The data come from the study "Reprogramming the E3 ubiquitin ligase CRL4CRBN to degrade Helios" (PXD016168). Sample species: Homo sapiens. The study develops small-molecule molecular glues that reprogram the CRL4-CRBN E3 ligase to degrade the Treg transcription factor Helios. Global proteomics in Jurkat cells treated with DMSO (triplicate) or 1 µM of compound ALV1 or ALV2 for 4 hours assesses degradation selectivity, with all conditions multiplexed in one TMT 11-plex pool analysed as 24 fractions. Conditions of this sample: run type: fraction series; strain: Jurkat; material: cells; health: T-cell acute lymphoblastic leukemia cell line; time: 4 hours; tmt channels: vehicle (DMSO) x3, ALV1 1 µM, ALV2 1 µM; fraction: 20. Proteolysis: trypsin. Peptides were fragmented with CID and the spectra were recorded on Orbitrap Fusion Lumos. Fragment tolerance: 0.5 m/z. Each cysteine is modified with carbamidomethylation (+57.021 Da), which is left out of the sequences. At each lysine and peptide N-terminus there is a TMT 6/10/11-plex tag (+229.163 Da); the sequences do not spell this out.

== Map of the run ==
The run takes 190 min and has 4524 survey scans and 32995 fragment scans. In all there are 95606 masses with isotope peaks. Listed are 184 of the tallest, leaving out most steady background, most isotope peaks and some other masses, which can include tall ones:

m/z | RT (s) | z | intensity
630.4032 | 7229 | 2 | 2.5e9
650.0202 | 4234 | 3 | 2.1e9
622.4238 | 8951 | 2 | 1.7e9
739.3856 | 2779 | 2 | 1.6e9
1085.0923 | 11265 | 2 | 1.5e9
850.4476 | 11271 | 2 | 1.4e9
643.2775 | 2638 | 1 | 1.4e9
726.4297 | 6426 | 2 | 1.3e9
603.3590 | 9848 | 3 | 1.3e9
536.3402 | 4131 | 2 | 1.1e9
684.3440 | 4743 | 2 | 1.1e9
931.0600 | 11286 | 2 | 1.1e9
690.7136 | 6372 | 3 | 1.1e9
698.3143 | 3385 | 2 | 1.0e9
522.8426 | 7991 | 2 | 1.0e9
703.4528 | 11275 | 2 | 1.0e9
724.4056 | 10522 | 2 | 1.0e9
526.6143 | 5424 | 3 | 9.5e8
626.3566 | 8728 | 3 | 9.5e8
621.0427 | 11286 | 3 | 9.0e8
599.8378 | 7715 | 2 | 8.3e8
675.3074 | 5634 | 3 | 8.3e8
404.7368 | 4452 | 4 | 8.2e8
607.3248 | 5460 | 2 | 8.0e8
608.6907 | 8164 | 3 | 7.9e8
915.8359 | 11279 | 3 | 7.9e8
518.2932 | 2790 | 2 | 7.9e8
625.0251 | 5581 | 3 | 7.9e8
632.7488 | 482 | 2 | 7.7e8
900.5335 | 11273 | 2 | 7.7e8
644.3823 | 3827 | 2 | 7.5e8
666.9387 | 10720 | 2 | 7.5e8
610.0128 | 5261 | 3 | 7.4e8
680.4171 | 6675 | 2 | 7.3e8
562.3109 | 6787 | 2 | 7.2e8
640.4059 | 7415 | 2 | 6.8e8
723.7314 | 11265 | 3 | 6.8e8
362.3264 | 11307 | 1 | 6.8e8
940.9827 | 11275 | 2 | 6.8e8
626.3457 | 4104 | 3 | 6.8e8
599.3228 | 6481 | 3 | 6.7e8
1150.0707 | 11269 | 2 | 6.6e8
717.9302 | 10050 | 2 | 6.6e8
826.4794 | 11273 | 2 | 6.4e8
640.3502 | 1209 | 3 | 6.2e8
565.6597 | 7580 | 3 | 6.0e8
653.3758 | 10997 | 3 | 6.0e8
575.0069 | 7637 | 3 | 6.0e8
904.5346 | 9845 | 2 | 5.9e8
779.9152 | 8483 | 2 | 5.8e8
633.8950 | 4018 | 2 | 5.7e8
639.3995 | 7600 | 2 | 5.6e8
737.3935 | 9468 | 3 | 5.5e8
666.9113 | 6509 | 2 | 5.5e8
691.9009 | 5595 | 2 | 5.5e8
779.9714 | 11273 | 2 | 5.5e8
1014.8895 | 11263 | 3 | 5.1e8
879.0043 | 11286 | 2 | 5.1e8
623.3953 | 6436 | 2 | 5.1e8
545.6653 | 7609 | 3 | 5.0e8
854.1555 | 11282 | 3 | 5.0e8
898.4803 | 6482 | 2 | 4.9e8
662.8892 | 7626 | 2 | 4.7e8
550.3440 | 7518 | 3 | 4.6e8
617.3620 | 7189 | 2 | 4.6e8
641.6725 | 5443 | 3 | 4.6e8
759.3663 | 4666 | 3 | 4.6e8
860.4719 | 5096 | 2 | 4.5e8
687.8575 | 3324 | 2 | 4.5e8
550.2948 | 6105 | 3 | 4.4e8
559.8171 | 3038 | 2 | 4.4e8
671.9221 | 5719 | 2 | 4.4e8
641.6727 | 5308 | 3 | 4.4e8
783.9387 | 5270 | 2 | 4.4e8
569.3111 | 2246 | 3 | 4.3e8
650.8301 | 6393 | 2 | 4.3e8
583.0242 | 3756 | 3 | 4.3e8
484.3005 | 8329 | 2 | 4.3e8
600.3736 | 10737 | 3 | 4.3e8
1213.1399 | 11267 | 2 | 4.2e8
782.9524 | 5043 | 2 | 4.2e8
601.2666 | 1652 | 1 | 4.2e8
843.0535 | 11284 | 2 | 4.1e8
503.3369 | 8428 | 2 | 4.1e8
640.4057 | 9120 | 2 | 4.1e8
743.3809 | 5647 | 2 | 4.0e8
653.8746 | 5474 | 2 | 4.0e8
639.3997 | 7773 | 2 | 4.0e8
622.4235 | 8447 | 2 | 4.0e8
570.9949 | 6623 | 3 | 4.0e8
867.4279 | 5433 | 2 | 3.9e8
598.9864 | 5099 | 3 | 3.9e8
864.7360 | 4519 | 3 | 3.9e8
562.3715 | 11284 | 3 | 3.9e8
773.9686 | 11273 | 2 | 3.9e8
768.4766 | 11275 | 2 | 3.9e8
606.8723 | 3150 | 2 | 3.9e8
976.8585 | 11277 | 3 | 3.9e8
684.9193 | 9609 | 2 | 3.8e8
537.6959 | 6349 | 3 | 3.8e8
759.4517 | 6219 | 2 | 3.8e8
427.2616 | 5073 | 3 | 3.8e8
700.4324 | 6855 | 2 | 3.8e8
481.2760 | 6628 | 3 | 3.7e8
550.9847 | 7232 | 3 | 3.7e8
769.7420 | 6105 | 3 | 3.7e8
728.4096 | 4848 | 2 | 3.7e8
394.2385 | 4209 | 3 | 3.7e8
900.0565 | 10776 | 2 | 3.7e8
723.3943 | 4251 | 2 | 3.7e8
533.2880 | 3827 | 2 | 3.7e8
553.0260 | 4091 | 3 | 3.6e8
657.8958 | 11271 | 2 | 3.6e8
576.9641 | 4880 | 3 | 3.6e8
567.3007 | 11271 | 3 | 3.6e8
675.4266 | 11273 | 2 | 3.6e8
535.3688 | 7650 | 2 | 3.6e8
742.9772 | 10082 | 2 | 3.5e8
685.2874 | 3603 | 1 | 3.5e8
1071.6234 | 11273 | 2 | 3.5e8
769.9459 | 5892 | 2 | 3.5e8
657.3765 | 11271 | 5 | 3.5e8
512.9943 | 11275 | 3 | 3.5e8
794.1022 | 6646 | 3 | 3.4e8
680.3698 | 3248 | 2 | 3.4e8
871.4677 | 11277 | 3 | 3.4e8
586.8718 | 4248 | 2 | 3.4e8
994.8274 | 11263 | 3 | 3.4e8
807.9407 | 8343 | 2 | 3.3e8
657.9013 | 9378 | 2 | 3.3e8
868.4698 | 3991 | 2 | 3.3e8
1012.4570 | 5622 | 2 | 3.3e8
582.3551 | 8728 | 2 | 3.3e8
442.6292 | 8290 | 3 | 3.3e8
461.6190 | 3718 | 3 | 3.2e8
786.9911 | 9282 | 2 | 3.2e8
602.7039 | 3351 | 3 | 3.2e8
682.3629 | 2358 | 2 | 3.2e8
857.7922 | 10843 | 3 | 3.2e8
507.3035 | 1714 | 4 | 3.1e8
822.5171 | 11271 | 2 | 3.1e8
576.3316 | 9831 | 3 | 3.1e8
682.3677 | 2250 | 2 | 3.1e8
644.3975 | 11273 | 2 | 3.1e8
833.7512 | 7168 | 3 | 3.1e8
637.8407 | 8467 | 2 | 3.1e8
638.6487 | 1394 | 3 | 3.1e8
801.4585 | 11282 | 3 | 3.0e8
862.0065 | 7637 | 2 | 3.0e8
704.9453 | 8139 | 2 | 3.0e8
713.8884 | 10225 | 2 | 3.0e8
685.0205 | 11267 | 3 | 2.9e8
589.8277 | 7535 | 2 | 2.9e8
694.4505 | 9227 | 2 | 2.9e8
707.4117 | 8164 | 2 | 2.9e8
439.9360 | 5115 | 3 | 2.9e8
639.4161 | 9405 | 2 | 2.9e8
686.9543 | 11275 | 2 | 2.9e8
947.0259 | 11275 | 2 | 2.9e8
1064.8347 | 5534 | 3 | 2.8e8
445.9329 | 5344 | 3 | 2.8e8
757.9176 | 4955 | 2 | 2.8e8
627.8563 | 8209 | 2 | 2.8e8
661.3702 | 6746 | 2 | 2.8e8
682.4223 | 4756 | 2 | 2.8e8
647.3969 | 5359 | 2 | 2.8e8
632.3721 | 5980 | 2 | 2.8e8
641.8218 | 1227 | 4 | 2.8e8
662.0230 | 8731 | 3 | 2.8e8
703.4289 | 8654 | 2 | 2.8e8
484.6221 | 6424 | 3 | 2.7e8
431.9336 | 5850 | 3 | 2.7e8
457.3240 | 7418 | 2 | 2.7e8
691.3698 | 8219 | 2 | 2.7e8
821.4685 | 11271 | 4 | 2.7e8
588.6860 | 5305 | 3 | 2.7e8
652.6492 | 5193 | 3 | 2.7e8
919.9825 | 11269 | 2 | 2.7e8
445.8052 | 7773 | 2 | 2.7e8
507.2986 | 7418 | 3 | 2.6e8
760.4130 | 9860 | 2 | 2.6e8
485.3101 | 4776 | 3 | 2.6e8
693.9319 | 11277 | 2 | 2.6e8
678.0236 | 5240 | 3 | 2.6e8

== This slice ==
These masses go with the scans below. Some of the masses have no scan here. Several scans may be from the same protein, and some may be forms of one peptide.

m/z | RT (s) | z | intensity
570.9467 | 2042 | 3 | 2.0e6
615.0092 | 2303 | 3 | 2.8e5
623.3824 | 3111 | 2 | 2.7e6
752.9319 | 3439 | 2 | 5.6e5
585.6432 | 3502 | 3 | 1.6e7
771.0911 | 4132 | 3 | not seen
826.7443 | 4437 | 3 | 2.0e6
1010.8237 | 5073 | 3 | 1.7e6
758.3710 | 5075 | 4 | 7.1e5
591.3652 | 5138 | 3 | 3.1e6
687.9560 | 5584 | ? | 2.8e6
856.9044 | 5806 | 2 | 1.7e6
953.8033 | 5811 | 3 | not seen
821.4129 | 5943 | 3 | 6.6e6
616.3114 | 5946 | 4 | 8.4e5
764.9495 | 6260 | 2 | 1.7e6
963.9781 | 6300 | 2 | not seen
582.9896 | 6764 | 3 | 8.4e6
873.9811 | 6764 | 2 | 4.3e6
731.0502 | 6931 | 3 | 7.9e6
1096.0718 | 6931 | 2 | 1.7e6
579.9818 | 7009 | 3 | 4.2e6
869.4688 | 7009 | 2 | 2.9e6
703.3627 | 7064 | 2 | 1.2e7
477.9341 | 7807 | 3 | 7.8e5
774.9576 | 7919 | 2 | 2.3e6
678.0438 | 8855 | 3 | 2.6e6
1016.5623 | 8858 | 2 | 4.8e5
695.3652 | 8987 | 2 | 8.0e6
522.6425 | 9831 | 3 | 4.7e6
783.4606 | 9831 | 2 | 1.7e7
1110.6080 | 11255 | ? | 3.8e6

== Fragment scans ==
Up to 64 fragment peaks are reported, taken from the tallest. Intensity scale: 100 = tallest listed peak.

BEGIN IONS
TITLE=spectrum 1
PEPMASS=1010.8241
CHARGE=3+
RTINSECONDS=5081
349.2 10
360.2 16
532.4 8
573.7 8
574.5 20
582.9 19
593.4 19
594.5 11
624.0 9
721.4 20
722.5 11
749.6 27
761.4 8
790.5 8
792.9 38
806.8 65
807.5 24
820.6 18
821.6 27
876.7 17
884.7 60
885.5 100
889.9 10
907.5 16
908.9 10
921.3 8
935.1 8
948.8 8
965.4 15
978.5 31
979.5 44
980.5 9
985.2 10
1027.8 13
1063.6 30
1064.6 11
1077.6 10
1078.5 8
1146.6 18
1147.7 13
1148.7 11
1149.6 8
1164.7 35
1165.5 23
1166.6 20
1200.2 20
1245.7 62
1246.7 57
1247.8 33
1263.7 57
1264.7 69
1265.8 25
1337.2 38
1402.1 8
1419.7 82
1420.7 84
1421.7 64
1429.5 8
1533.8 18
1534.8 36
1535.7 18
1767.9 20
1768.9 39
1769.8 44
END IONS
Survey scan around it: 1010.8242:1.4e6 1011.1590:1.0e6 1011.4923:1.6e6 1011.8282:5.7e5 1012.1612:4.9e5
Proposed peptide: SFEQVSGVTVPHNPSSAVGCGAGTDANR [high, 99%]
From: Hyccin (HYCC1, Q9BYI3)
What each peak is:
  360.2 y3
  532.4 b8²⁺
  582.9 b9²⁺
  593.4 b3
  721.4 b4
  722.5 b4 M+1
  749.6 b12²⁺
  761.4 y8
  806.8 b13²⁺
  820.6 b5
  884.7 y18²⁺
  907.5 b6
  921.3 y9
  978.5 y10
  1063.6 b8
  1064.6 b8 M+1
  1077.6 y11
  1078.5 y11 M+1
  1146.6 b9-H2O or y24-H2O²⁺
  1164.7 b9
  1165.5 b9 M+1
  1245.7 b10-H2O
  1246.7 b10-H2O M+1
  1263.7 b10
  1419.7 y15
  1533.8 y16
  1767.9 y18

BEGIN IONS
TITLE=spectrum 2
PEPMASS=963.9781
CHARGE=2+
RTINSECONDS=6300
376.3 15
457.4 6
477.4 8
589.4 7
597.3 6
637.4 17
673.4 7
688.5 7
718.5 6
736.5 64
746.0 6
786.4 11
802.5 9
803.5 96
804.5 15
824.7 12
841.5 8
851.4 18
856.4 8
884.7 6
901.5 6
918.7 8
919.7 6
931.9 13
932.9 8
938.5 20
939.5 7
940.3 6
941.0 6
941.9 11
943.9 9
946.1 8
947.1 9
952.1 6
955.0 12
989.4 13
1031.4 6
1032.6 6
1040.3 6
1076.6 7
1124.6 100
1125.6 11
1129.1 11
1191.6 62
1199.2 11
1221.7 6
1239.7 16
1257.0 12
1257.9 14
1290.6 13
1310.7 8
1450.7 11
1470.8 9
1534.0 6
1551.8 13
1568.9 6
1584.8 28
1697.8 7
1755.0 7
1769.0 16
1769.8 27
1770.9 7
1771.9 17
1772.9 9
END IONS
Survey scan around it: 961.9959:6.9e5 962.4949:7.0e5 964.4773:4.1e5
Proposed peptide: INCADWSDVCTK [high, 99%]
From: Thioredoxin domain-containing protein 16 (TXNDC16, Q9P2K2)
What each peak is:
  376.3 y1
  457.4 b2
  477.4 y2
  589.4 a3
  637.4 y3
  688.5 b4
  718.5 y4-H2O
  736.5 y4
  786.4 b5-NH3
  803.5 b5
  804.5 b5 M+1
  851.4 y5
  938.5 y6
  939.5 y6 M+1
  955.0 precursor-H2O²⁺
  989.4 b6
  1076.6 b7
  1124.6 y7
  1125.6 y7 M+1
  1191.6 b8
  1221.7 y8-H2O
  1239.7 y8
  1290.6 b9
  1310.7 y9
  1450.7 b10
  1470.8 y10
  1551.8 b11
  1584.8 y11

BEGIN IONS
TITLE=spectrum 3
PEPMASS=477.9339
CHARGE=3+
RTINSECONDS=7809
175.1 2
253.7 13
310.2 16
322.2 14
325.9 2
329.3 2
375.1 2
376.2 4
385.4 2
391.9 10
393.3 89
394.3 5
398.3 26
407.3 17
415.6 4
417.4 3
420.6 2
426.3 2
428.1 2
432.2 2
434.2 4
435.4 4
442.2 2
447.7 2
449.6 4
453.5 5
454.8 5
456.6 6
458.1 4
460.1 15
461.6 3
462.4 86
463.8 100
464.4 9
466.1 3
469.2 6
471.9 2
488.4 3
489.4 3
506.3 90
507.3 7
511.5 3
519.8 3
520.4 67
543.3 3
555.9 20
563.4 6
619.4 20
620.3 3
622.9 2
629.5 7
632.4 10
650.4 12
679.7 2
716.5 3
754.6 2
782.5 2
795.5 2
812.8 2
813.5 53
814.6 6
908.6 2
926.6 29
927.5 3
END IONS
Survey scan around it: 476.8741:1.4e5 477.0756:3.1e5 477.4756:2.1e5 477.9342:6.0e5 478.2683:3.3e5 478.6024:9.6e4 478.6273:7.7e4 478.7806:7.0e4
Proposed peptide: YLLHGLECVV [medium, 70%]
From: Eukaryotic translation initiation factor 5 (EIF5, P55010), if the peptide is right
What each peak is:
  253.7 b2²⁺
  310.2 b3²⁺ or y5²⁺
  393.3 b1
  394.3 b1 M+1
  398.3 b5-H2O²⁺ or y7-H2O²⁺
  407.3 b5²⁺ or y7²⁺
  463.8 y8²⁺ or b6²⁺
  506.3 b2 or y4
  520.4 y9²⁺
  619.4 b3 or y5
  813.5 b5 or y7
  926.6 b6 or y8

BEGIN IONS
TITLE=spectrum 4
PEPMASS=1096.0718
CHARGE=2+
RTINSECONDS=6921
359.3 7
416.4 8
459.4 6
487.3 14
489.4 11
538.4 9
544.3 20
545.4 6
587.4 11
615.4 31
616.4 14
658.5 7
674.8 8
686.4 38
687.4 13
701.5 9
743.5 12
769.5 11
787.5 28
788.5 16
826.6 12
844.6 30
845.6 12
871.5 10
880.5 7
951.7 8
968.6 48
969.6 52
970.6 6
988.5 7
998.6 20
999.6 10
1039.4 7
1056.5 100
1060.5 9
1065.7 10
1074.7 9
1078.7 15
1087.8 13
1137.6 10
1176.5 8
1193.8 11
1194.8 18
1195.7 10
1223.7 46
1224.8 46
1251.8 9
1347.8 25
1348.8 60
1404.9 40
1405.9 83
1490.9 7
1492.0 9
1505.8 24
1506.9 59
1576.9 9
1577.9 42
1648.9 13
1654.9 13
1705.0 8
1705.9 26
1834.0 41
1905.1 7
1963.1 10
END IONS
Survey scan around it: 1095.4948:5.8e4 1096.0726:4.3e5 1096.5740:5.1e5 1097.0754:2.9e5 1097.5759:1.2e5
Proposed peptide: EGAGAATGPGPQPGLYSYIR [high, 99%]
From: tRNA (uracil-5-)-methyltransferase homolog A (TRMT2A, Q8IZ69)
What each peak is:
  359.3 b1
  416.4 b2
  459.4 a3
  487.3 b3
  538.4 y4
  544.3 b4
  545.4 b4 M+1
  587.4 a5
  615.4 b5
  616.4 b5 M+1
  658.5 a6
  674.8 y12²⁺
  686.4 b6
  687.4 b6 M+1
  701.5 y5
  769.5 b7-H2O
  787.5 b7
  788.5 b7 M+1
  826.6 b8-H2O
  844.6 b8
  845.6 b8 M+1
  871.5 y7
  968.6 y8
  998.6 b10
  999.6 b10 M+1
  1078.7 y9-H2O
  1193.8 y10
  1223.7 b12
  1347.8 y12
  1404.9 y13
  1490.9 b15
  1505.8 y14
  1576.9 y15
  1705.0 y17

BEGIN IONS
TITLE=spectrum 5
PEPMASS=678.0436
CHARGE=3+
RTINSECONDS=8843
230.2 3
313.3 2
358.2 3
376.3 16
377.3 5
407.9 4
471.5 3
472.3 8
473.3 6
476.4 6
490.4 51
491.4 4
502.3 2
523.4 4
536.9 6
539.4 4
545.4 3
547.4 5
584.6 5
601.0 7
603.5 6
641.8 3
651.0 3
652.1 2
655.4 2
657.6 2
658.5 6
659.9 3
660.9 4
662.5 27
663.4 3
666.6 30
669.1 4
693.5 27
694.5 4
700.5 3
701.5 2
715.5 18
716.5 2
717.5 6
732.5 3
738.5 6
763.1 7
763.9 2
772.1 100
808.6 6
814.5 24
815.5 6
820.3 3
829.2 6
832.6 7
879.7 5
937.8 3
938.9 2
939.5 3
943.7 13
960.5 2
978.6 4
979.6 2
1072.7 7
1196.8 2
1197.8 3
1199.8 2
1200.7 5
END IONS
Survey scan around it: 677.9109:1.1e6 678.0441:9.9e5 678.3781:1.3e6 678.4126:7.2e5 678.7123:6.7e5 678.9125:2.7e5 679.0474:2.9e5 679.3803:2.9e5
Proposed peptide: LQLMVEEQDNLNK [high, 99%]
From: GRIP and coiled-coil domain-containing protein 2 (GCC2, Q8IWJ2)
What each peak is:
  376.3 y1
  377.3 y1 M+1
  471.5 b2
  490.4 y2
  491.4 y2 M+1
  545.4 y7²⁺
  584.6 b3
  603.5 y3
  658.5 b9²⁺
  715.5 b4
  716.5 b4 M+1
  717.5 y4
  772.1 b11²⁺
  814.5 b5
  832.6 y5
  943.7 b6
  960.5 y6
  1072.7 b7
  1200.7 b8

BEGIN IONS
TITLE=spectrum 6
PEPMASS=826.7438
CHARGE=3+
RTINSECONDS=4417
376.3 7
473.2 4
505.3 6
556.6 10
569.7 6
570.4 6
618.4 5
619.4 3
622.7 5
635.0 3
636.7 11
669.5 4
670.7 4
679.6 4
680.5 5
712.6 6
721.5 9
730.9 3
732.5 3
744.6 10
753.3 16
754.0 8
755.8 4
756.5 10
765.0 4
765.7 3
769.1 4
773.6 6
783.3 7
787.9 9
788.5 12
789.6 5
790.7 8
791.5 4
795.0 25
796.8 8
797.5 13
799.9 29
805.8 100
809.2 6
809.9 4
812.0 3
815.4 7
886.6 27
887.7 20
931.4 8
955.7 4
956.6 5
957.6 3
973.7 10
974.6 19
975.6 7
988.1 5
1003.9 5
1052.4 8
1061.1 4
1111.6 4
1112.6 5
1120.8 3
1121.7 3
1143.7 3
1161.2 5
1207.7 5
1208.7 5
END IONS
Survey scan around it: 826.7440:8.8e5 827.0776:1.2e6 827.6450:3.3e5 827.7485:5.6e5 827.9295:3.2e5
Proposed peptide: ENPVGTFHCSM(+15.99)SPGNLEK [high, 99%]
From: Tyrosine-protein phosphatase non-receptor type 9 (PTPN9, P43378)
What each peak is:
  376.3 y1
  473.2 b2
  505.3 y2
  556.6 b8²⁺
  570.4 b3
  618.4 y3
  636.7 b9²⁺
  669.5 b4
  732.5 y4
  753.3 y11²⁺ or b11²⁺
  787.9 b12-H2O²⁺
  796.8 b12²⁺
  886.6 y6
  973.7 y7
  974.6 b7
  975.6 b7 M+1
  1111.6 b8
  1120.8 y8
  1207.7 y9

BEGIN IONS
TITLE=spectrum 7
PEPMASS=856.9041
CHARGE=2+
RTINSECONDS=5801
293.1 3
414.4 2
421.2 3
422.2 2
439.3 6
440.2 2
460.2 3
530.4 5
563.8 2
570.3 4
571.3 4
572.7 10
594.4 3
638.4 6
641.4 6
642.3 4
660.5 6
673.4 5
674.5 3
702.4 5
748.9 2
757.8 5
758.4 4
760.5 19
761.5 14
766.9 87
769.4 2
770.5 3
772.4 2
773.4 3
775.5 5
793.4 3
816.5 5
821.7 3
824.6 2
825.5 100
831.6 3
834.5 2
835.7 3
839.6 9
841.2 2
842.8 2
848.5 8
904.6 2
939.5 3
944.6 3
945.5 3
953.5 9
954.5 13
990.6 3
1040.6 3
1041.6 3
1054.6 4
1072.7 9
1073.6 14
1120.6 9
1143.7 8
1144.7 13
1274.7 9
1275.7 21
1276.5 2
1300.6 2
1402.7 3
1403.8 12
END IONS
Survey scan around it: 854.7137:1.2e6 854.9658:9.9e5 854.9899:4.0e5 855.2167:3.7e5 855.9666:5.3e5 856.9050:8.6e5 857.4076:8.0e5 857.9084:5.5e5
Proposed peptide: ALGDSSPSQAMQEY [high, 99%]
From: Acyl-CoA-binding domain-containing protein 6 (ACBD6, Q9BR61)
What each peak is:
  293.1 y2-H2O
  414.4 b2
  421.2 y3-H2O
  439.3 y3
  440.2 y3 M+1
  570.3 y4
  641.4 y5
  673.4 b5
  760.5 b6
  769.4 y6
  839.6 b7-H2O
  944.6 b8
  953.5 y8
  1040.6 y9
  1054.6 b9-H2O
  1072.7 b9
  1143.7 b10
  1274.7 b11
  1402.7 b12

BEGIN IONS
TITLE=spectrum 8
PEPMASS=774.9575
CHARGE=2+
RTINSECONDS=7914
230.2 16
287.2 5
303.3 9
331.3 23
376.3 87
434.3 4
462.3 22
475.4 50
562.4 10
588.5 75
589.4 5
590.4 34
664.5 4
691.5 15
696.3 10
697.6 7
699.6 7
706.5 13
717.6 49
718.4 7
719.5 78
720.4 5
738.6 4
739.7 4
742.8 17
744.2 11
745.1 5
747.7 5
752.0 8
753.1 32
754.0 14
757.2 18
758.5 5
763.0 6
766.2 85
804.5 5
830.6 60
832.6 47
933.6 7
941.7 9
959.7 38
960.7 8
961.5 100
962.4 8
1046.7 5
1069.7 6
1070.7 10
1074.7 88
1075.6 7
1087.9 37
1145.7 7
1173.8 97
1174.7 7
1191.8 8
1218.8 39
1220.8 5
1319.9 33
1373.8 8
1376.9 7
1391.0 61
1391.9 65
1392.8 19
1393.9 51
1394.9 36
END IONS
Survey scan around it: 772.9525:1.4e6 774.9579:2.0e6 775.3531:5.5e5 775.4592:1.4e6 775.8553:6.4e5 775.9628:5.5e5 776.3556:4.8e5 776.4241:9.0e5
Proposed peptide: TMQELELVK [high, 99%]
From: GRIP and coiled-coil domain-containing protein 2 (GCC2, Q8IWJ2)
What each peak is:
  303.3 a1
  331.3 b1
  376.3 y1
  434.3 a2
  462.3 b2
  475.4 y2
  562.4 a3
  588.5 y3
  589.4 y3 M+1
  590.4 b3
  691.5 a4
  699.6 y4-H2O
  717.6 y4
  718.4 y4 M+1
  719.5 b4
  720.4 b4 M+1
  766.2 precursor-H2O²⁺
  804.5 a5
  830.6 y5
  832.6 b5
  933.6 a6
  941.7 y6-H2O
  959.7 y6
  960.7 y6 M+1
  961.5 b6
  962.4 b6 M+1
  1046.7 a7
  1069.7 y7-H2O
  1070.7 y7-NH3
  1074.7 b7
  1075.6 b7 M+1
  1087.9 y7
  1145.7 a8
  1173.8 b8
  1174.7 b8 M+1
  1218.8 y8

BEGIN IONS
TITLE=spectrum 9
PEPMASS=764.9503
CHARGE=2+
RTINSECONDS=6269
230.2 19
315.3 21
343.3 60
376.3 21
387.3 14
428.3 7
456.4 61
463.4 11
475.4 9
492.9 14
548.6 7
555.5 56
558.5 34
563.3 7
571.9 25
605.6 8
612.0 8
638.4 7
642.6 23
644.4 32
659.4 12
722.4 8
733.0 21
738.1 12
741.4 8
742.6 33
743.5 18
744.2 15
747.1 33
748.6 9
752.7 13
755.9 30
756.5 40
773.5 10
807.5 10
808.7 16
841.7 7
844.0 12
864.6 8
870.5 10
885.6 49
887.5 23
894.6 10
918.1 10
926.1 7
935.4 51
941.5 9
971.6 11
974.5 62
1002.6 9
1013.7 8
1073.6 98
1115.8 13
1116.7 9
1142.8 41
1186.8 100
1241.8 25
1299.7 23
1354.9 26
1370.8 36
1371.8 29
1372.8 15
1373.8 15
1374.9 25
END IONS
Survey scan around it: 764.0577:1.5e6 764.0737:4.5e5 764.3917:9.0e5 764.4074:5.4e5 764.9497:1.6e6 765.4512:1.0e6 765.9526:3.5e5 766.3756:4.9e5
Proposed peptide: LIVSNEQEVLR [high, 99%]
From: Ankyrin repeat domain-containing protein 12 (ANKRD12, Q6UB98)
What each peak is:
  315.3 a1
  343.3 b1
  387.3 y3 or y6²⁺
  428.3 a2
  456.4 b2
  555.5 b3
  642.6 b4
  644.4 y5
  755.9 precursor-H2O²⁺
  773.5 y6
  870.5 y7-NH3
  885.6 b6
  887.5 y7
  974.5 y8
  1013.7 b7
  1073.6 y9
  1142.8 b8
  1186.8 y10
  1241.8 b9
  1354.9 b10

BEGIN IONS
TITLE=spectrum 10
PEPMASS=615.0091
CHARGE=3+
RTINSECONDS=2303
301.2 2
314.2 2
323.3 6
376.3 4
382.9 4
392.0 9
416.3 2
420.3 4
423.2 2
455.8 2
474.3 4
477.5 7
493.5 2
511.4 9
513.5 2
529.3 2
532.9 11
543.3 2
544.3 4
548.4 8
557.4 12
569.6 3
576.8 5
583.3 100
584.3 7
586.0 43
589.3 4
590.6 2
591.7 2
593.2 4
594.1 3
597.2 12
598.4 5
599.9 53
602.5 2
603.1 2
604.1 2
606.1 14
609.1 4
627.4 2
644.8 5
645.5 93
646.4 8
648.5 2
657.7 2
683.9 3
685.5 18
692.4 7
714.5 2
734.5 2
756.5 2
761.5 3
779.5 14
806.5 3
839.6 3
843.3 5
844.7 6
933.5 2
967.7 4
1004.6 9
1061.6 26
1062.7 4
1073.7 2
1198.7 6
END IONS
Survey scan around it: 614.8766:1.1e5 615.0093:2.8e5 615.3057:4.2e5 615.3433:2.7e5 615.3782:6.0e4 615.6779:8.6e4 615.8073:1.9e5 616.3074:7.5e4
Proposed peptide: GEIYSPGAGHPATK [high, 99%]
From: Zinc finger protein ZFPM1 (ZFPM1, Q8IX07)
What each peak is:
  376.3 y1
  392.0 y5²⁺
  416.3 b2
  420.3 y6²⁺
  455.8 y7²⁺
  477.5 y2
  511.4 b3-H2O
  529.3 b3
  532.9 y9²⁺
  548.4 y3
  599.9 b10²⁺
  627.4 y4-H2O
  645.5 y4
  646.4 y4 M+1
  683.9 b12²⁺
  692.4 b4
  714.5 y12²⁺
  734.5 b13²⁺
  761.5 b5-H2O
  779.5 b5
  839.6 y6
  933.5 b7
  967.7 y8
  1004.6 b8
  1061.6 b9
  1062.7 b9 M+1
  1198.7 b10

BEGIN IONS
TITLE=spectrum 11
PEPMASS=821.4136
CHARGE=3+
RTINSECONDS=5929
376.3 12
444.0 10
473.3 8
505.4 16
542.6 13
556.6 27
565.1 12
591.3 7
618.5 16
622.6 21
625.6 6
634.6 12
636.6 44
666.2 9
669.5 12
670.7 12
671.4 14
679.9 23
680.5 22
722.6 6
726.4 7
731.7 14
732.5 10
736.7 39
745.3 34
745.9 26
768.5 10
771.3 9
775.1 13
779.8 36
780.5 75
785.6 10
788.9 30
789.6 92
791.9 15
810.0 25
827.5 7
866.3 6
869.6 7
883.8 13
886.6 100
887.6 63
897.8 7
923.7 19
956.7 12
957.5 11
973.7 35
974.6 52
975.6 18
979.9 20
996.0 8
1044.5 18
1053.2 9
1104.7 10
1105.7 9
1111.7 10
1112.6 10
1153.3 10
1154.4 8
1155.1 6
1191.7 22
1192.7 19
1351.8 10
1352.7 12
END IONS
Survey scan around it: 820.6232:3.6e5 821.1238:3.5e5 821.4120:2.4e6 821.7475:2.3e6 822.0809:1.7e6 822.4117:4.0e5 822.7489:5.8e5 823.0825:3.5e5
Relative to scan 6, the neutral mass is about 15.99 Da lighter. The peaks in common include that scan's b8, b8²⁺, b9²⁺, y1, y2, y3, y6 and y7. Moved by the same mass, divided by the ion's charge: that scan's b12²⁺ to 788.9, y8 to 1104.7, y9 to 1191.7.
Proposed peptide: ENPVGTFHCSMSPGNLEK [high, 99%]
From: Tyrosine-protein phosphatase non-receptor type 9 (PTPN9, P43378)
What each peak is:
  376.3 y1
  444.0 y6²⁺
  473.3 b2
  505.4 y2
  556.6 b8²⁺
  618.5 y3
  636.6 b9²⁺
  669.5 b4
  679.9 b10²⁺
  726.4 b5
  745.3 y11²⁺ or b11²⁺
  788.9 b12²⁺
  789.6 y5
  827.5 b6
  866.3 b14²⁺
  886.6 y6
  887.6 y6 M+1
  897.8 y14²⁺
  956.7 b7-H2O or y7-NH3
  973.7 y7
  974.6 b7
  975.6 b7 M+1
  979.9 b16²⁺
  1104.7 y8
  1105.7 y8 M+1
  1111.7 b8
  1191.7 y9
  1192.7 y9 M+1
  1351.8 y10

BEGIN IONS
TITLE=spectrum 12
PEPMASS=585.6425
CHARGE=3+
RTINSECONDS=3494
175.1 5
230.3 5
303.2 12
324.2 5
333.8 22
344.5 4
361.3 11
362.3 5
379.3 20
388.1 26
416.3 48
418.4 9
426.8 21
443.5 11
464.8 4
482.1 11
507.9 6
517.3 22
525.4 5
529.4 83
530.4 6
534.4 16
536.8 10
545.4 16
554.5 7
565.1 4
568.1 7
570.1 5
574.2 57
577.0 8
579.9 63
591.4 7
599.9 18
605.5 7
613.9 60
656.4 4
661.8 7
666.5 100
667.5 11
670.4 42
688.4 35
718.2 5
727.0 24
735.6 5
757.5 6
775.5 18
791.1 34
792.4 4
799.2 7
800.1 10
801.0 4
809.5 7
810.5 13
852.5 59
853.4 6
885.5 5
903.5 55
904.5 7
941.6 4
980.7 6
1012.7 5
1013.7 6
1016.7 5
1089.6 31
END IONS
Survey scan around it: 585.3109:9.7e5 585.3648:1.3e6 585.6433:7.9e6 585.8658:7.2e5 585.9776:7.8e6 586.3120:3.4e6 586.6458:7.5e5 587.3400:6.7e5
Proposed peptide: ESAGNSQWHLLQR [high, 99%]
From: ADP-ribosylation factor-binding protein GGA3 (GGA3, Q9NZ52)
What each peak is:
  175.1 y1
  303.2 y2
  333.8 y5²⁺
  379.3 b6-H2O²⁺
  388.1 b6²⁺
  416.3 y3
  418.4 a2
  426.8 y6²⁺
  443.5 b7-H2O²⁺
  517.3 b3
  525.4 y8-H2O²⁺
  529.4 y4
  530.4 y4 M+1
  534.4 y8²⁺
  545.4 b8²⁺
  579.9 precursor-H2O³⁺
  591.4 y9²⁺
  613.9 b9²⁺
  666.5 y5
  667.5 y5 M+1
  670.4 b10²⁺ or b5-H2O
  688.4 b5
  727.0 b11²⁺
  757.5 b6-H2O
  775.5 b6
  791.1 b12²⁺
  852.5 y6
  853.4 y6 M+1
  885.5 b7-H2O
  903.5 b7
  904.5 b7 M+1
  980.7 y7
  1089.6 b8

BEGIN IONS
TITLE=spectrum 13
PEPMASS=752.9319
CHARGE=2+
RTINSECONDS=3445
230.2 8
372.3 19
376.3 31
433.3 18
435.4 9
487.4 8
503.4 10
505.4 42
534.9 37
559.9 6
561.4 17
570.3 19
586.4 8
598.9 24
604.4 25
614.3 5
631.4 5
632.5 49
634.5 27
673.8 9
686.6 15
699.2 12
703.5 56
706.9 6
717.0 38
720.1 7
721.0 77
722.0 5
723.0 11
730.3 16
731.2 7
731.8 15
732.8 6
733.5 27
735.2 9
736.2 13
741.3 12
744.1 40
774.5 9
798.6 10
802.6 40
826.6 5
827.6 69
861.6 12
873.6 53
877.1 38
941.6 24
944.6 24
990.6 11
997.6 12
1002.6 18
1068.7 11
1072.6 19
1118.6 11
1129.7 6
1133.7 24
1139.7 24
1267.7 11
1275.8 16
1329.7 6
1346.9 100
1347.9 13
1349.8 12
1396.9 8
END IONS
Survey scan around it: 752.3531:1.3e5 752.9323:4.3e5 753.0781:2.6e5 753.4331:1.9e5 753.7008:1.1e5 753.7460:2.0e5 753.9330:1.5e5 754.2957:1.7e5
Proposed peptide: M(+15.99)ASPVAAQAGK [high, 98%]
From: Succinate--CoA ligase [GDP-forming] subunit beta, mitochondrial (SUCLG2, Q96I99)
What each peak is:
  376.3 y1
  433.3 y2
  487.4 y3-NH3
  604.4 a4
  614.3 b4-H2O
  632.5 y4
  703.5 y5
  744.1 precursor-H2O²⁺
  774.5 y6
  802.6 b6
  873.6 y7
  1072.6 b9
  1129.7 b10

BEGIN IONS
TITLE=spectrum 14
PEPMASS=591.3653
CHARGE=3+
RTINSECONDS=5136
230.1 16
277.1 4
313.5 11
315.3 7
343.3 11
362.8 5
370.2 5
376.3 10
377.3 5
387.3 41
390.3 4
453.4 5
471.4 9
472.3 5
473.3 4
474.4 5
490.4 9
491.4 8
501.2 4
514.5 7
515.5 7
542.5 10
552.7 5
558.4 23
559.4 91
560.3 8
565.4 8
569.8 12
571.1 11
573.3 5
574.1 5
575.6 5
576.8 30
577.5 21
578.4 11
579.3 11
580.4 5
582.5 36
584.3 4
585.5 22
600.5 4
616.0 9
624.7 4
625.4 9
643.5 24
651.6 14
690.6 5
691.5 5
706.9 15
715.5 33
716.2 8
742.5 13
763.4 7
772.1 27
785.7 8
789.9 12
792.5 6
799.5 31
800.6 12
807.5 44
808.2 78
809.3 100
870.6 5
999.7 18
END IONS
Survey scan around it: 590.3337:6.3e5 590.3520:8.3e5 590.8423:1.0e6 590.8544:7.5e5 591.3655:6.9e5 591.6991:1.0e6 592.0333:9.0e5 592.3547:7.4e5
Proposed peptide: LQATVQELQKR [high, 99%]
From: Coronin-1A (CORO1A, P31146)
What each peak is:
  315.3 a1
  343.3 b1
  362.8 b5-H2O²⁺
  387.3 y4²⁺
  453.4 b2-H2O
  471.4 b2
  542.5 b3
  565.4 y7²⁺
  585.5 precursor-H2O³⁺
  616.0 y8²⁺
  625.4 b4-H2O
  643.5 b4
  651.6 y9²⁺
  715.5 y10²⁺
  742.5 b5
  799.5 b10²⁺
  870.6 b6
  999.7 b7

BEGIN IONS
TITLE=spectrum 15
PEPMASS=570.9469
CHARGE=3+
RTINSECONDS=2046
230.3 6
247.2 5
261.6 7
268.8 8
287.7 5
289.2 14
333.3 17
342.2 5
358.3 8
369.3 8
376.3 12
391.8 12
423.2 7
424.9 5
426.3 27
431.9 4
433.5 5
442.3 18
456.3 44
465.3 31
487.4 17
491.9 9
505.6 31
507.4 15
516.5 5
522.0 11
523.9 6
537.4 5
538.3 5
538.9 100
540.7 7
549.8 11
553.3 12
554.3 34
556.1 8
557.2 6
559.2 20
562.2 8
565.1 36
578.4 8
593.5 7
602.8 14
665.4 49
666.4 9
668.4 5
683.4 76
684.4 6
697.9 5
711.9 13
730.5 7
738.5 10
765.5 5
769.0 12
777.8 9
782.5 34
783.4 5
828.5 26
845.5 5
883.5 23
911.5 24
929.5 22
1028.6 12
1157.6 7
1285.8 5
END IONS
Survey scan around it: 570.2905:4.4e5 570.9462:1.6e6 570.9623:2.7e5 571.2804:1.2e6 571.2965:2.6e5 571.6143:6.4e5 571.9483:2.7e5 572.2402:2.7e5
Proposed peptide: QFCYTVEQHNR [high, 99%]
From: GRIP and coiled-coil domain-containing protein 2 (GCC2, Q8IWJ2)
What each peak is:
  289.2 y2
  333.3 y5-H2O²⁺ or b3²⁺
  342.2 y5²⁺
  358.3 b1
  391.8 y6²⁺
  426.3 y3
  442.3 y7²⁺
  456.3 b5-H2O²⁺
  465.3 b5²⁺
  487.4 b2-H2O
  523.9 y8²⁺
  537.4 y4-NH3
  554.3 y4
  565.1 precursor-H2O³⁺
  665.4 b3
  666.4 b3 M+1
  668.4 y10-H2O²⁺
  683.4 y5
  684.4 y5 M+1
  711.9 b9²⁺
  765.5 y6-NH3
  769.0 b10²⁺
  782.5 y6
  783.4 y6 M+1
  828.5 b4
  883.5 y7
  911.5 b5-H2O
  929.5 b5
  1028.6 b6
  1157.6 b7
  1285.8 b8

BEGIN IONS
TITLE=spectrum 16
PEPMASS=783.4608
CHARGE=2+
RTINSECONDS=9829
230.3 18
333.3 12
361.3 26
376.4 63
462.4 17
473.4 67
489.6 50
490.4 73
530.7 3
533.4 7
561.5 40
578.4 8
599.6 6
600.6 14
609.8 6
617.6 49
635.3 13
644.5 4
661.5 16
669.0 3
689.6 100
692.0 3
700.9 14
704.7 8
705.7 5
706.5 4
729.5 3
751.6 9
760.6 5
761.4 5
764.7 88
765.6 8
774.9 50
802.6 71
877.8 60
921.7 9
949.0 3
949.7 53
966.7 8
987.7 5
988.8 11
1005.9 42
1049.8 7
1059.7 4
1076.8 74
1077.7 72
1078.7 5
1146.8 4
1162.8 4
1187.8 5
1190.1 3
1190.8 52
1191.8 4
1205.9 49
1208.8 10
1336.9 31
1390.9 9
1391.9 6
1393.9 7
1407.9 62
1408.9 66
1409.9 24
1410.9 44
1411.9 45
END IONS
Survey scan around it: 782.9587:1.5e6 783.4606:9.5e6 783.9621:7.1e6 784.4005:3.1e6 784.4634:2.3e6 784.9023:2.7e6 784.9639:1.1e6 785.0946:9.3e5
Proposed peptide: MEAQLFQLK [high, 99%]
From: GRIP and coiled-coil domain-containing protein 2 (GCC2, Q8IWJ2)
What each peak is:
  333.3 a1
  361.3 b1
  376.4 y1
  462.4 a2
  489.6 y2
  490.4 b2
  533.4 a3
  561.5 b3
  599.6 y3-H2O
  600.6 y3-NH3
  617.6 y3
  661.5 a4
  689.6 b4
  764.7 y4
  765.6 y4 M+1
  774.9 precursor-H2O²⁺
  802.6 b5
  877.8 y5
  921.7 a6
  949.7 b6
  987.7 y6-H2O
  988.8 y6-NH3
  1005.9 y6
  1049.8 a7
  1076.8 y7
  1162.8 a8
  1187.8 y8-H2O
  1190.8 b8
  1191.8 b8 M+1
  1205.9 y8

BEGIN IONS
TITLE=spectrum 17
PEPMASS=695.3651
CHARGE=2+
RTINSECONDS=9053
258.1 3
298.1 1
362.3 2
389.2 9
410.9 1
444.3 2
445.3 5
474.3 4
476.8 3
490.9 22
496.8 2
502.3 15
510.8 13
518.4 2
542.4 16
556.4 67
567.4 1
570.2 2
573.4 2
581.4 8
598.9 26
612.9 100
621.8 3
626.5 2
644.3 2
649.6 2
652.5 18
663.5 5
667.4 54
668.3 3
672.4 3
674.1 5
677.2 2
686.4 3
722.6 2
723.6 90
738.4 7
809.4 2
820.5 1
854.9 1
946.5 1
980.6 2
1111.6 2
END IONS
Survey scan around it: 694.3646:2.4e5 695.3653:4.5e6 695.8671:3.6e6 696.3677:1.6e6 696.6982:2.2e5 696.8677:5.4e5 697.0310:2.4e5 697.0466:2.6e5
Proposed peptide: LTHAAPCMLF [high, 99%]
From: Glutaredoxin-3 (GLRX3, O76003)
What each peak is:
  362.3 b5²⁺
  490.9 b7²⁺
  556.4 b8²⁺
  581.4 b3
  612.9 b9²⁺
  652.5 b4
  667.4 y5
  668.3 y5 M+1
  686.4 precursor-H2O²⁺
  723.6 b5
  738.4 y6
  980.6 b7
  1111.6 b8

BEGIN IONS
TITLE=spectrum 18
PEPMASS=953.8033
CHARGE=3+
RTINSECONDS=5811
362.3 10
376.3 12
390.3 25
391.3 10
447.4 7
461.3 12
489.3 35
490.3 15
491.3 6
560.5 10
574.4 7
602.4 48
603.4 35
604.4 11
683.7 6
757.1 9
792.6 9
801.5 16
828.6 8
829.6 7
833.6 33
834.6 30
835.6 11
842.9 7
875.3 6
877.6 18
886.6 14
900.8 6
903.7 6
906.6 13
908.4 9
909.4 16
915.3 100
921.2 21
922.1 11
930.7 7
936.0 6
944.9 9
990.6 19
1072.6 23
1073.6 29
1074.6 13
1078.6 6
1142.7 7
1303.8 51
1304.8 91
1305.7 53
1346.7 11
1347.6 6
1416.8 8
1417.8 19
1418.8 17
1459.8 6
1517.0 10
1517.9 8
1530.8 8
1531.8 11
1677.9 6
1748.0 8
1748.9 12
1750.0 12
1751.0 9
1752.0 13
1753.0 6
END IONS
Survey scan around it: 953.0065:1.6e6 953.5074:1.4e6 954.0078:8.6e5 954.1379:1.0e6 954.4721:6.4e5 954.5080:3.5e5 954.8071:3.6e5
Proposed peptide: DLSNVSNIHSSFATS(+79.97)PTGASNSK [low, 60%]; else DLSNVSNIHSSFAT(+79.97)SPTGASNSK [very low, 20%]
Positional isomers that this scan does not fully resolve.
From: Ankyrin repeat domain-containing protein 12 (ANKRD12, Q6UB98), if the peptide is right
What each peak is, taking the likeliest candidate:
  376.3 y1
  447.4 y7²⁺
  560.5 y3-NH3
  683.7 b11-H2O²⁺
  757.1 b12-H2O²⁺
  792.6 y6
  801.5 b13²⁺ or y21³⁺
  828.6 b6-NH3
  842.9 b14-H2O²⁺
  886.6 b15-H3PO4²⁺
  921.2 precursor-H3PO4³⁺
  990.6 y8
  1072.6 b8
  1459.8 y12-NH3
  1530.8 b12

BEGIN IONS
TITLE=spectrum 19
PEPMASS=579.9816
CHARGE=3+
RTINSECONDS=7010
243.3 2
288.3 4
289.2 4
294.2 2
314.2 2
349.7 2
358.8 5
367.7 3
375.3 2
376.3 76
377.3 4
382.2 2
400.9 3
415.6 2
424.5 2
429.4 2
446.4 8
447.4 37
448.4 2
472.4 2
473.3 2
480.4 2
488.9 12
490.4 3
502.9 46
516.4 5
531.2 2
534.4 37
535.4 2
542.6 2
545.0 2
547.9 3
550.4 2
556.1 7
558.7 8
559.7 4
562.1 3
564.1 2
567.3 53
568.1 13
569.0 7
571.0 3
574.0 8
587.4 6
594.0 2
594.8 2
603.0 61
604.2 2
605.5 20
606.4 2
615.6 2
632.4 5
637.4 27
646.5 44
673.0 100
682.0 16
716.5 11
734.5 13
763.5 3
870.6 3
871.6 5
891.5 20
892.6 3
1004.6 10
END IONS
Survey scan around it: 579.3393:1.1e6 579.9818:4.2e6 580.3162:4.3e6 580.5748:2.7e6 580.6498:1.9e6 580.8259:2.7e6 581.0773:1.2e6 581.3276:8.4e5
Proposed peptide: ELMCQIEASAK [high, 99%]
From: GRIP and coiled-coil domain-containing protein 2 (GCC2, Q8IWJ2)
What each peak is:
  358.8 y5-H2O²⁺
  367.7 y5²⁺
  376.3 y1
  377.3 y1 M+1
  424.5 y6²⁺
  446.4 b5²⁺
  447.4 y2
  448.4 y2 M+1
  472.4 b2
  502.9 b6²⁺
  516.4 y3-H2O
  534.4 y3
  535.4 y3 M+1
  567.3 b7²⁺
  574.0 precursor-H2O³⁺
  587.4 y4-H2O
  603.0 b8²⁺
  605.5 y4
  606.4 y4 M+1
  637.4 b9-H2O²⁺
  646.5 b9²⁺
  673.0 b10-H2O²⁺
  716.5 y5-H2O
  734.5 y5
  763.5 b4
  891.5 b5
  892.6 b5 M+1
  1004.6 b6

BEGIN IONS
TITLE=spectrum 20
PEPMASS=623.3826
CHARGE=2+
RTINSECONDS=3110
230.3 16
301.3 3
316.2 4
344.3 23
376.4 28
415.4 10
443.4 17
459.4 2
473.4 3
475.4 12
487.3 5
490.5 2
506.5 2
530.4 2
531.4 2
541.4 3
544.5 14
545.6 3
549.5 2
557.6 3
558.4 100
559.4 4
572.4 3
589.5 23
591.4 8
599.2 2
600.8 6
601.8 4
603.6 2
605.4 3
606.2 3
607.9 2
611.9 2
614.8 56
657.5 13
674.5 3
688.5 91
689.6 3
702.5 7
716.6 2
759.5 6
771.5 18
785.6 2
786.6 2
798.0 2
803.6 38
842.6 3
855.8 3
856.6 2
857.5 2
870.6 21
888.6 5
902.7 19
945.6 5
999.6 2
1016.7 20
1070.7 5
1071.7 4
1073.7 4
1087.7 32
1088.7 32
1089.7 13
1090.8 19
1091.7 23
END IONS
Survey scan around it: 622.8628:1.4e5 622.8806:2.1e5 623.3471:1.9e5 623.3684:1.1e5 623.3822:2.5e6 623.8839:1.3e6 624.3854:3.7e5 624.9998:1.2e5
Proposed peptide: NVDVNVK [high, 99%]
From: Acyl-CoA-binding domain-containing protein 6 (ACBD6, Q9BR61)
What each peak is:
  316.2 a1
  344.3 b1
  376.4 y1
  415.4 a2
  443.4 b2
  475.4 y2
  530.4 a3
  541.4 b3-NH3
  558.4 b3
  559.4 b3 M+1
  572.4 y3-NH3
  589.5 y3
  614.8 precursor-H2O²⁺
  657.5 b4
  688.5 y4
  689.6 y4 M+1
  771.5 b5
  785.6 y5-H2O
  786.6 y5-NH3
  803.6 y5
  842.6 a6
  870.6 b6
  902.7 y6

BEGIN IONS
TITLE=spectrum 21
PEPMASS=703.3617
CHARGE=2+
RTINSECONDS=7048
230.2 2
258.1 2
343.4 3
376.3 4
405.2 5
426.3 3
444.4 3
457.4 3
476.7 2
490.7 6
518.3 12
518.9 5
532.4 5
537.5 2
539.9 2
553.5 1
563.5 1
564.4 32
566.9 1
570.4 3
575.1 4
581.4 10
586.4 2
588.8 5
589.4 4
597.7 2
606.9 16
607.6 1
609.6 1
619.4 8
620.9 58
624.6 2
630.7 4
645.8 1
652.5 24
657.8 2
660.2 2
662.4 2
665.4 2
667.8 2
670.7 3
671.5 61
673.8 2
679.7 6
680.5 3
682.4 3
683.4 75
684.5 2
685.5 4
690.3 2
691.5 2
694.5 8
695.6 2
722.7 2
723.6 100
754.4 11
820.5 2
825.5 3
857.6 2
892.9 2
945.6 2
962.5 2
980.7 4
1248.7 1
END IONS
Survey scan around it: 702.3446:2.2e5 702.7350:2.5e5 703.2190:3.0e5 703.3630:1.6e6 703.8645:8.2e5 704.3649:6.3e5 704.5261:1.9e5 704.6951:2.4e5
Relative to scan 17, the neutral mass is about 15.99 Da heavier. The peaks in common include that scan's b3, b4, b5 and b7. Moved by the same mass, divided by the ion's charge: scan 17's b8²⁺ to 564.4, b9²⁺ to 620.9, y5 to 683.4, y6 to 754.4.
Proposed peptide: LTHAAPCM(+15.99)LF [high, 99%]
From: Glutaredoxin-3 (GLRX3, O76003)
What each peak is:
  343.4 b1
  444.4 b2
  532.4 y9²⁺
  553.5 a3
  564.4 b8²⁺
  581.4 b3
  620.9 b9²⁺
  652.5 b4
  683.4 y5
  684.5 y5 M+1
  694.5 precursor-H2O²⁺
  723.6 b5
  754.4 y6
  820.5 b6
  825.5 y7
  962.5 y8
  980.7 b7

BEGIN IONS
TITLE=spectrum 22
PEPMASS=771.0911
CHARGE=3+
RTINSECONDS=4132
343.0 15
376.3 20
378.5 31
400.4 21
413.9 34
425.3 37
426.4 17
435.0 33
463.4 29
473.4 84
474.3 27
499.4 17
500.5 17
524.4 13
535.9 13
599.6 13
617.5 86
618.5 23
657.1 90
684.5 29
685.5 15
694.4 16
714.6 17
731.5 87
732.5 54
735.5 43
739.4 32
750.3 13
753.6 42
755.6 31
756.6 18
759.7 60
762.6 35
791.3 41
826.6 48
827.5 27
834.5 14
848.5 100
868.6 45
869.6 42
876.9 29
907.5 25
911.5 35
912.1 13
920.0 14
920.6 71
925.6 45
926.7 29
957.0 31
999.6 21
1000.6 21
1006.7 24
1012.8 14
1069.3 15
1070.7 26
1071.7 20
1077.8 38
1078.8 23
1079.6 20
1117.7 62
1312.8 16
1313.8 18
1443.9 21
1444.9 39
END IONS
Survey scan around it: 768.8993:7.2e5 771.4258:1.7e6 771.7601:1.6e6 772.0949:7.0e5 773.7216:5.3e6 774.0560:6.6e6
Proposed peptide: AVVGGAAAVSTQAMHNGSPK [high, 99%]
From: Leucine-rich repeat and calponin homology domain-containing protein 4 (LRCH4, O75427)
What each peak is:
  343.0 b6²⁺
  376.3 y1
  400.4 b2
  435.0 y6²⁺
  473.4 y2
  474.3 y2 M+1
  499.4 b3
  535.9 y8²⁺
  617.5 y4
  618.5 y4 M+1
  657.1 b13²⁺
  684.5 b6
  685.5 b6 M+1
  731.5 y5
  732.5 y5 M+1
  755.6 b7
  756.6 b7 M+1
  791.3 b15²⁺
  826.6 b8
  827.5 b8 M+1
  868.6 y6
  876.9 b17²⁺
  920.0 b18²⁺
  925.6 b9
  926.7 b9 M+1
  957.0 y18²⁺
  999.6 y7
  1012.8 b10
  1070.7 y8
  1071.7 y8 M+1
  1312.8 b13
  1443.9 b14

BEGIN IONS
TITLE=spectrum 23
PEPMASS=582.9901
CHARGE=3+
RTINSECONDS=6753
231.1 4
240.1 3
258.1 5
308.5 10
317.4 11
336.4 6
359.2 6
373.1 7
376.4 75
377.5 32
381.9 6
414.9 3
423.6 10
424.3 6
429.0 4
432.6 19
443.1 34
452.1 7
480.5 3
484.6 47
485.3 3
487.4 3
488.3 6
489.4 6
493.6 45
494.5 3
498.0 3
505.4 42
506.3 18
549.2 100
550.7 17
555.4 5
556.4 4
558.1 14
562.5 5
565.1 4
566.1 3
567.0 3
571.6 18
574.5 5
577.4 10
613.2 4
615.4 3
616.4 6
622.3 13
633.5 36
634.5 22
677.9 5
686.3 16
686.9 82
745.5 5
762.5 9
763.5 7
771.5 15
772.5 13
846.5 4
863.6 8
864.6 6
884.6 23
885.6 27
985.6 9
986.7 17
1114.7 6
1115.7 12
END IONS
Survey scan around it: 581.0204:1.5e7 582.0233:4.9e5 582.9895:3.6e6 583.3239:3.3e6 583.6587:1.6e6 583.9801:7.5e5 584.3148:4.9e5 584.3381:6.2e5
Proposed peptide: DPLSEITEQEK [high, 99%]
From: Phosphatidylinositol 4,5-bisphosphate 3-kinase catalytic subunit alpha isoform (PIK3CA, P42336)
What each peak is:
  317.4 y3²⁺ or a1
  376.4 y1
  381.9 y4²⁺
  424.3 b2-H2O
  432.6 y5²⁺
  443.1 b6²⁺
  484.6 b7-H2O²⁺
  487.4 y2-H2O
  488.3 y2-NH3
  493.6 b7²⁺
  505.4 y2
  506.3 y2 M+1
  549.2 b8-H2O²⁺
  555.4 b3
  558.1 b8²⁺
  577.4 precursor-H2O³⁺
  615.4 y3-H2O
  616.4 y3-NH3
  622.3 b9²⁺
  633.5 y3
  686.3 b10²⁺
  745.5 y4-NH3
  762.5 y4
  771.5 b5
  846.5 y5-NH3
  863.6 y5
  884.6 b6
  985.6 b7
  1114.7 b8

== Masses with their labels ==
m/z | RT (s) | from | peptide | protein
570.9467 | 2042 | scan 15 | QFCYTVEQHNR | GCC2
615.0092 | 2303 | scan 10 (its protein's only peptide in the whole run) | GEIYSPGAGHPATK | ZFPM1 (rests on one peptide)
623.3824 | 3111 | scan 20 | NVDVNVK | ACBD6
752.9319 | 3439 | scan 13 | M(+15.99)ASPVAAQAGK | SUCLG2
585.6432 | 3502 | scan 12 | ESAGNSQWHLLQR | GGA3
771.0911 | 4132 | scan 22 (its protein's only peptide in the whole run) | AVVGGAAAVSTQAMHNGSPK | LRCH4 (rests on one peptide)
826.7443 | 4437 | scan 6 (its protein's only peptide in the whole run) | ENPVGTFHCSM(+15.99)SPGNLEK | PTPN9 (rests on one peptide)
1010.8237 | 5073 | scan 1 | SFEQVSGVTVPHNPSSAVGCGAGTDANR | HYCC1
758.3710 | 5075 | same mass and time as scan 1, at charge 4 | SFEQVSGVTVPHNPSSAVGCGAGTDANR | HYCC1
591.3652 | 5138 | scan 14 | LQATVQELQKR | CORO1A
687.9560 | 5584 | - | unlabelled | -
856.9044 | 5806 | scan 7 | ALGDSSPSQAMQEY | ACBD6
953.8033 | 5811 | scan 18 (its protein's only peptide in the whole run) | DLSNVSNIHSSFATS(+79.97)PTGASNSK (uncertain) | ANKRD12, if the peptide is right (rests on one peptide)
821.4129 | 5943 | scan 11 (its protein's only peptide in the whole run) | ENPVGTFHCSMSPGNLEK | PTPN9 (rests on one peptide)
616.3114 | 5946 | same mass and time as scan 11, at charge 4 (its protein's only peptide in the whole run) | ENPVGTFHCSMSPGNLEK | PTPN9 (rests on one peptide)
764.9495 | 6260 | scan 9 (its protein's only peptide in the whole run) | LIVSNEQEVLR | ANKRD12 (rests on one peptide)
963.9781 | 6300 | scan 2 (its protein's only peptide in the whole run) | INCADWSDVCTK | TXNDC16 (rests on one peptide)
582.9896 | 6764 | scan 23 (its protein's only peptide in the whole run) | DPLSEITEQEK | PIK3CA (rests on one peptide)
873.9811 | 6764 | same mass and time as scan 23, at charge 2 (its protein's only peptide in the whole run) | DPLSEITEQEK | PIK3CA (rests on one peptide)
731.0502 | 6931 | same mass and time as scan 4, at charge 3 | EGAGAATGPGPQPGLYSYIR | TRMT2A
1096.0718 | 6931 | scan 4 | EGAGAATGPGPQPGLYSYIR | TRMT2A
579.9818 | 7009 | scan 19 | ELMCQIEASAK | GCC2
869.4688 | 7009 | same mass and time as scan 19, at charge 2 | ELMCQIEASAK | GCC2
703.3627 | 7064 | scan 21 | LTHAAPCM(+15.99)LF | GLRX3
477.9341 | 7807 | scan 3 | YLLHGLECVV (uncertain) | EIF5, if the peptide is right
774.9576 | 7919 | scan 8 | TMQELELVK | GCC2
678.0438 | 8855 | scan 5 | LQLMVEEQDNLNK | GCC2
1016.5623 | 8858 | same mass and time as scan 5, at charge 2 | LQLMVEEQDNLNK | GCC2
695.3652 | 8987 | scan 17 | LTHAAPCMLF | GLRX3
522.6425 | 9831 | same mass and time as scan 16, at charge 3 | MEAQLFQLK | GCC2
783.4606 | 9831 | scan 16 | MEAQLFQLK | GCC2
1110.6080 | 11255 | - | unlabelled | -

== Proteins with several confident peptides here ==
- Scans 5, 8, 15, 16 and 19: 5 peptides of GRIP and coiled-coil domain-containing protein 2 (GCC2, Q8IWJ2). These scans cover residues 254-264, 414-424, 731-743, 1141-1149 and 1468-1476 of its 1684 residues.
- Scans 7 and 20: 2 peptides of Acyl-CoA-binding domain-containing protein 6 (ACBD6, Q9BR61). These scans cover residues 101-114 and 182-188 of its 282 residues.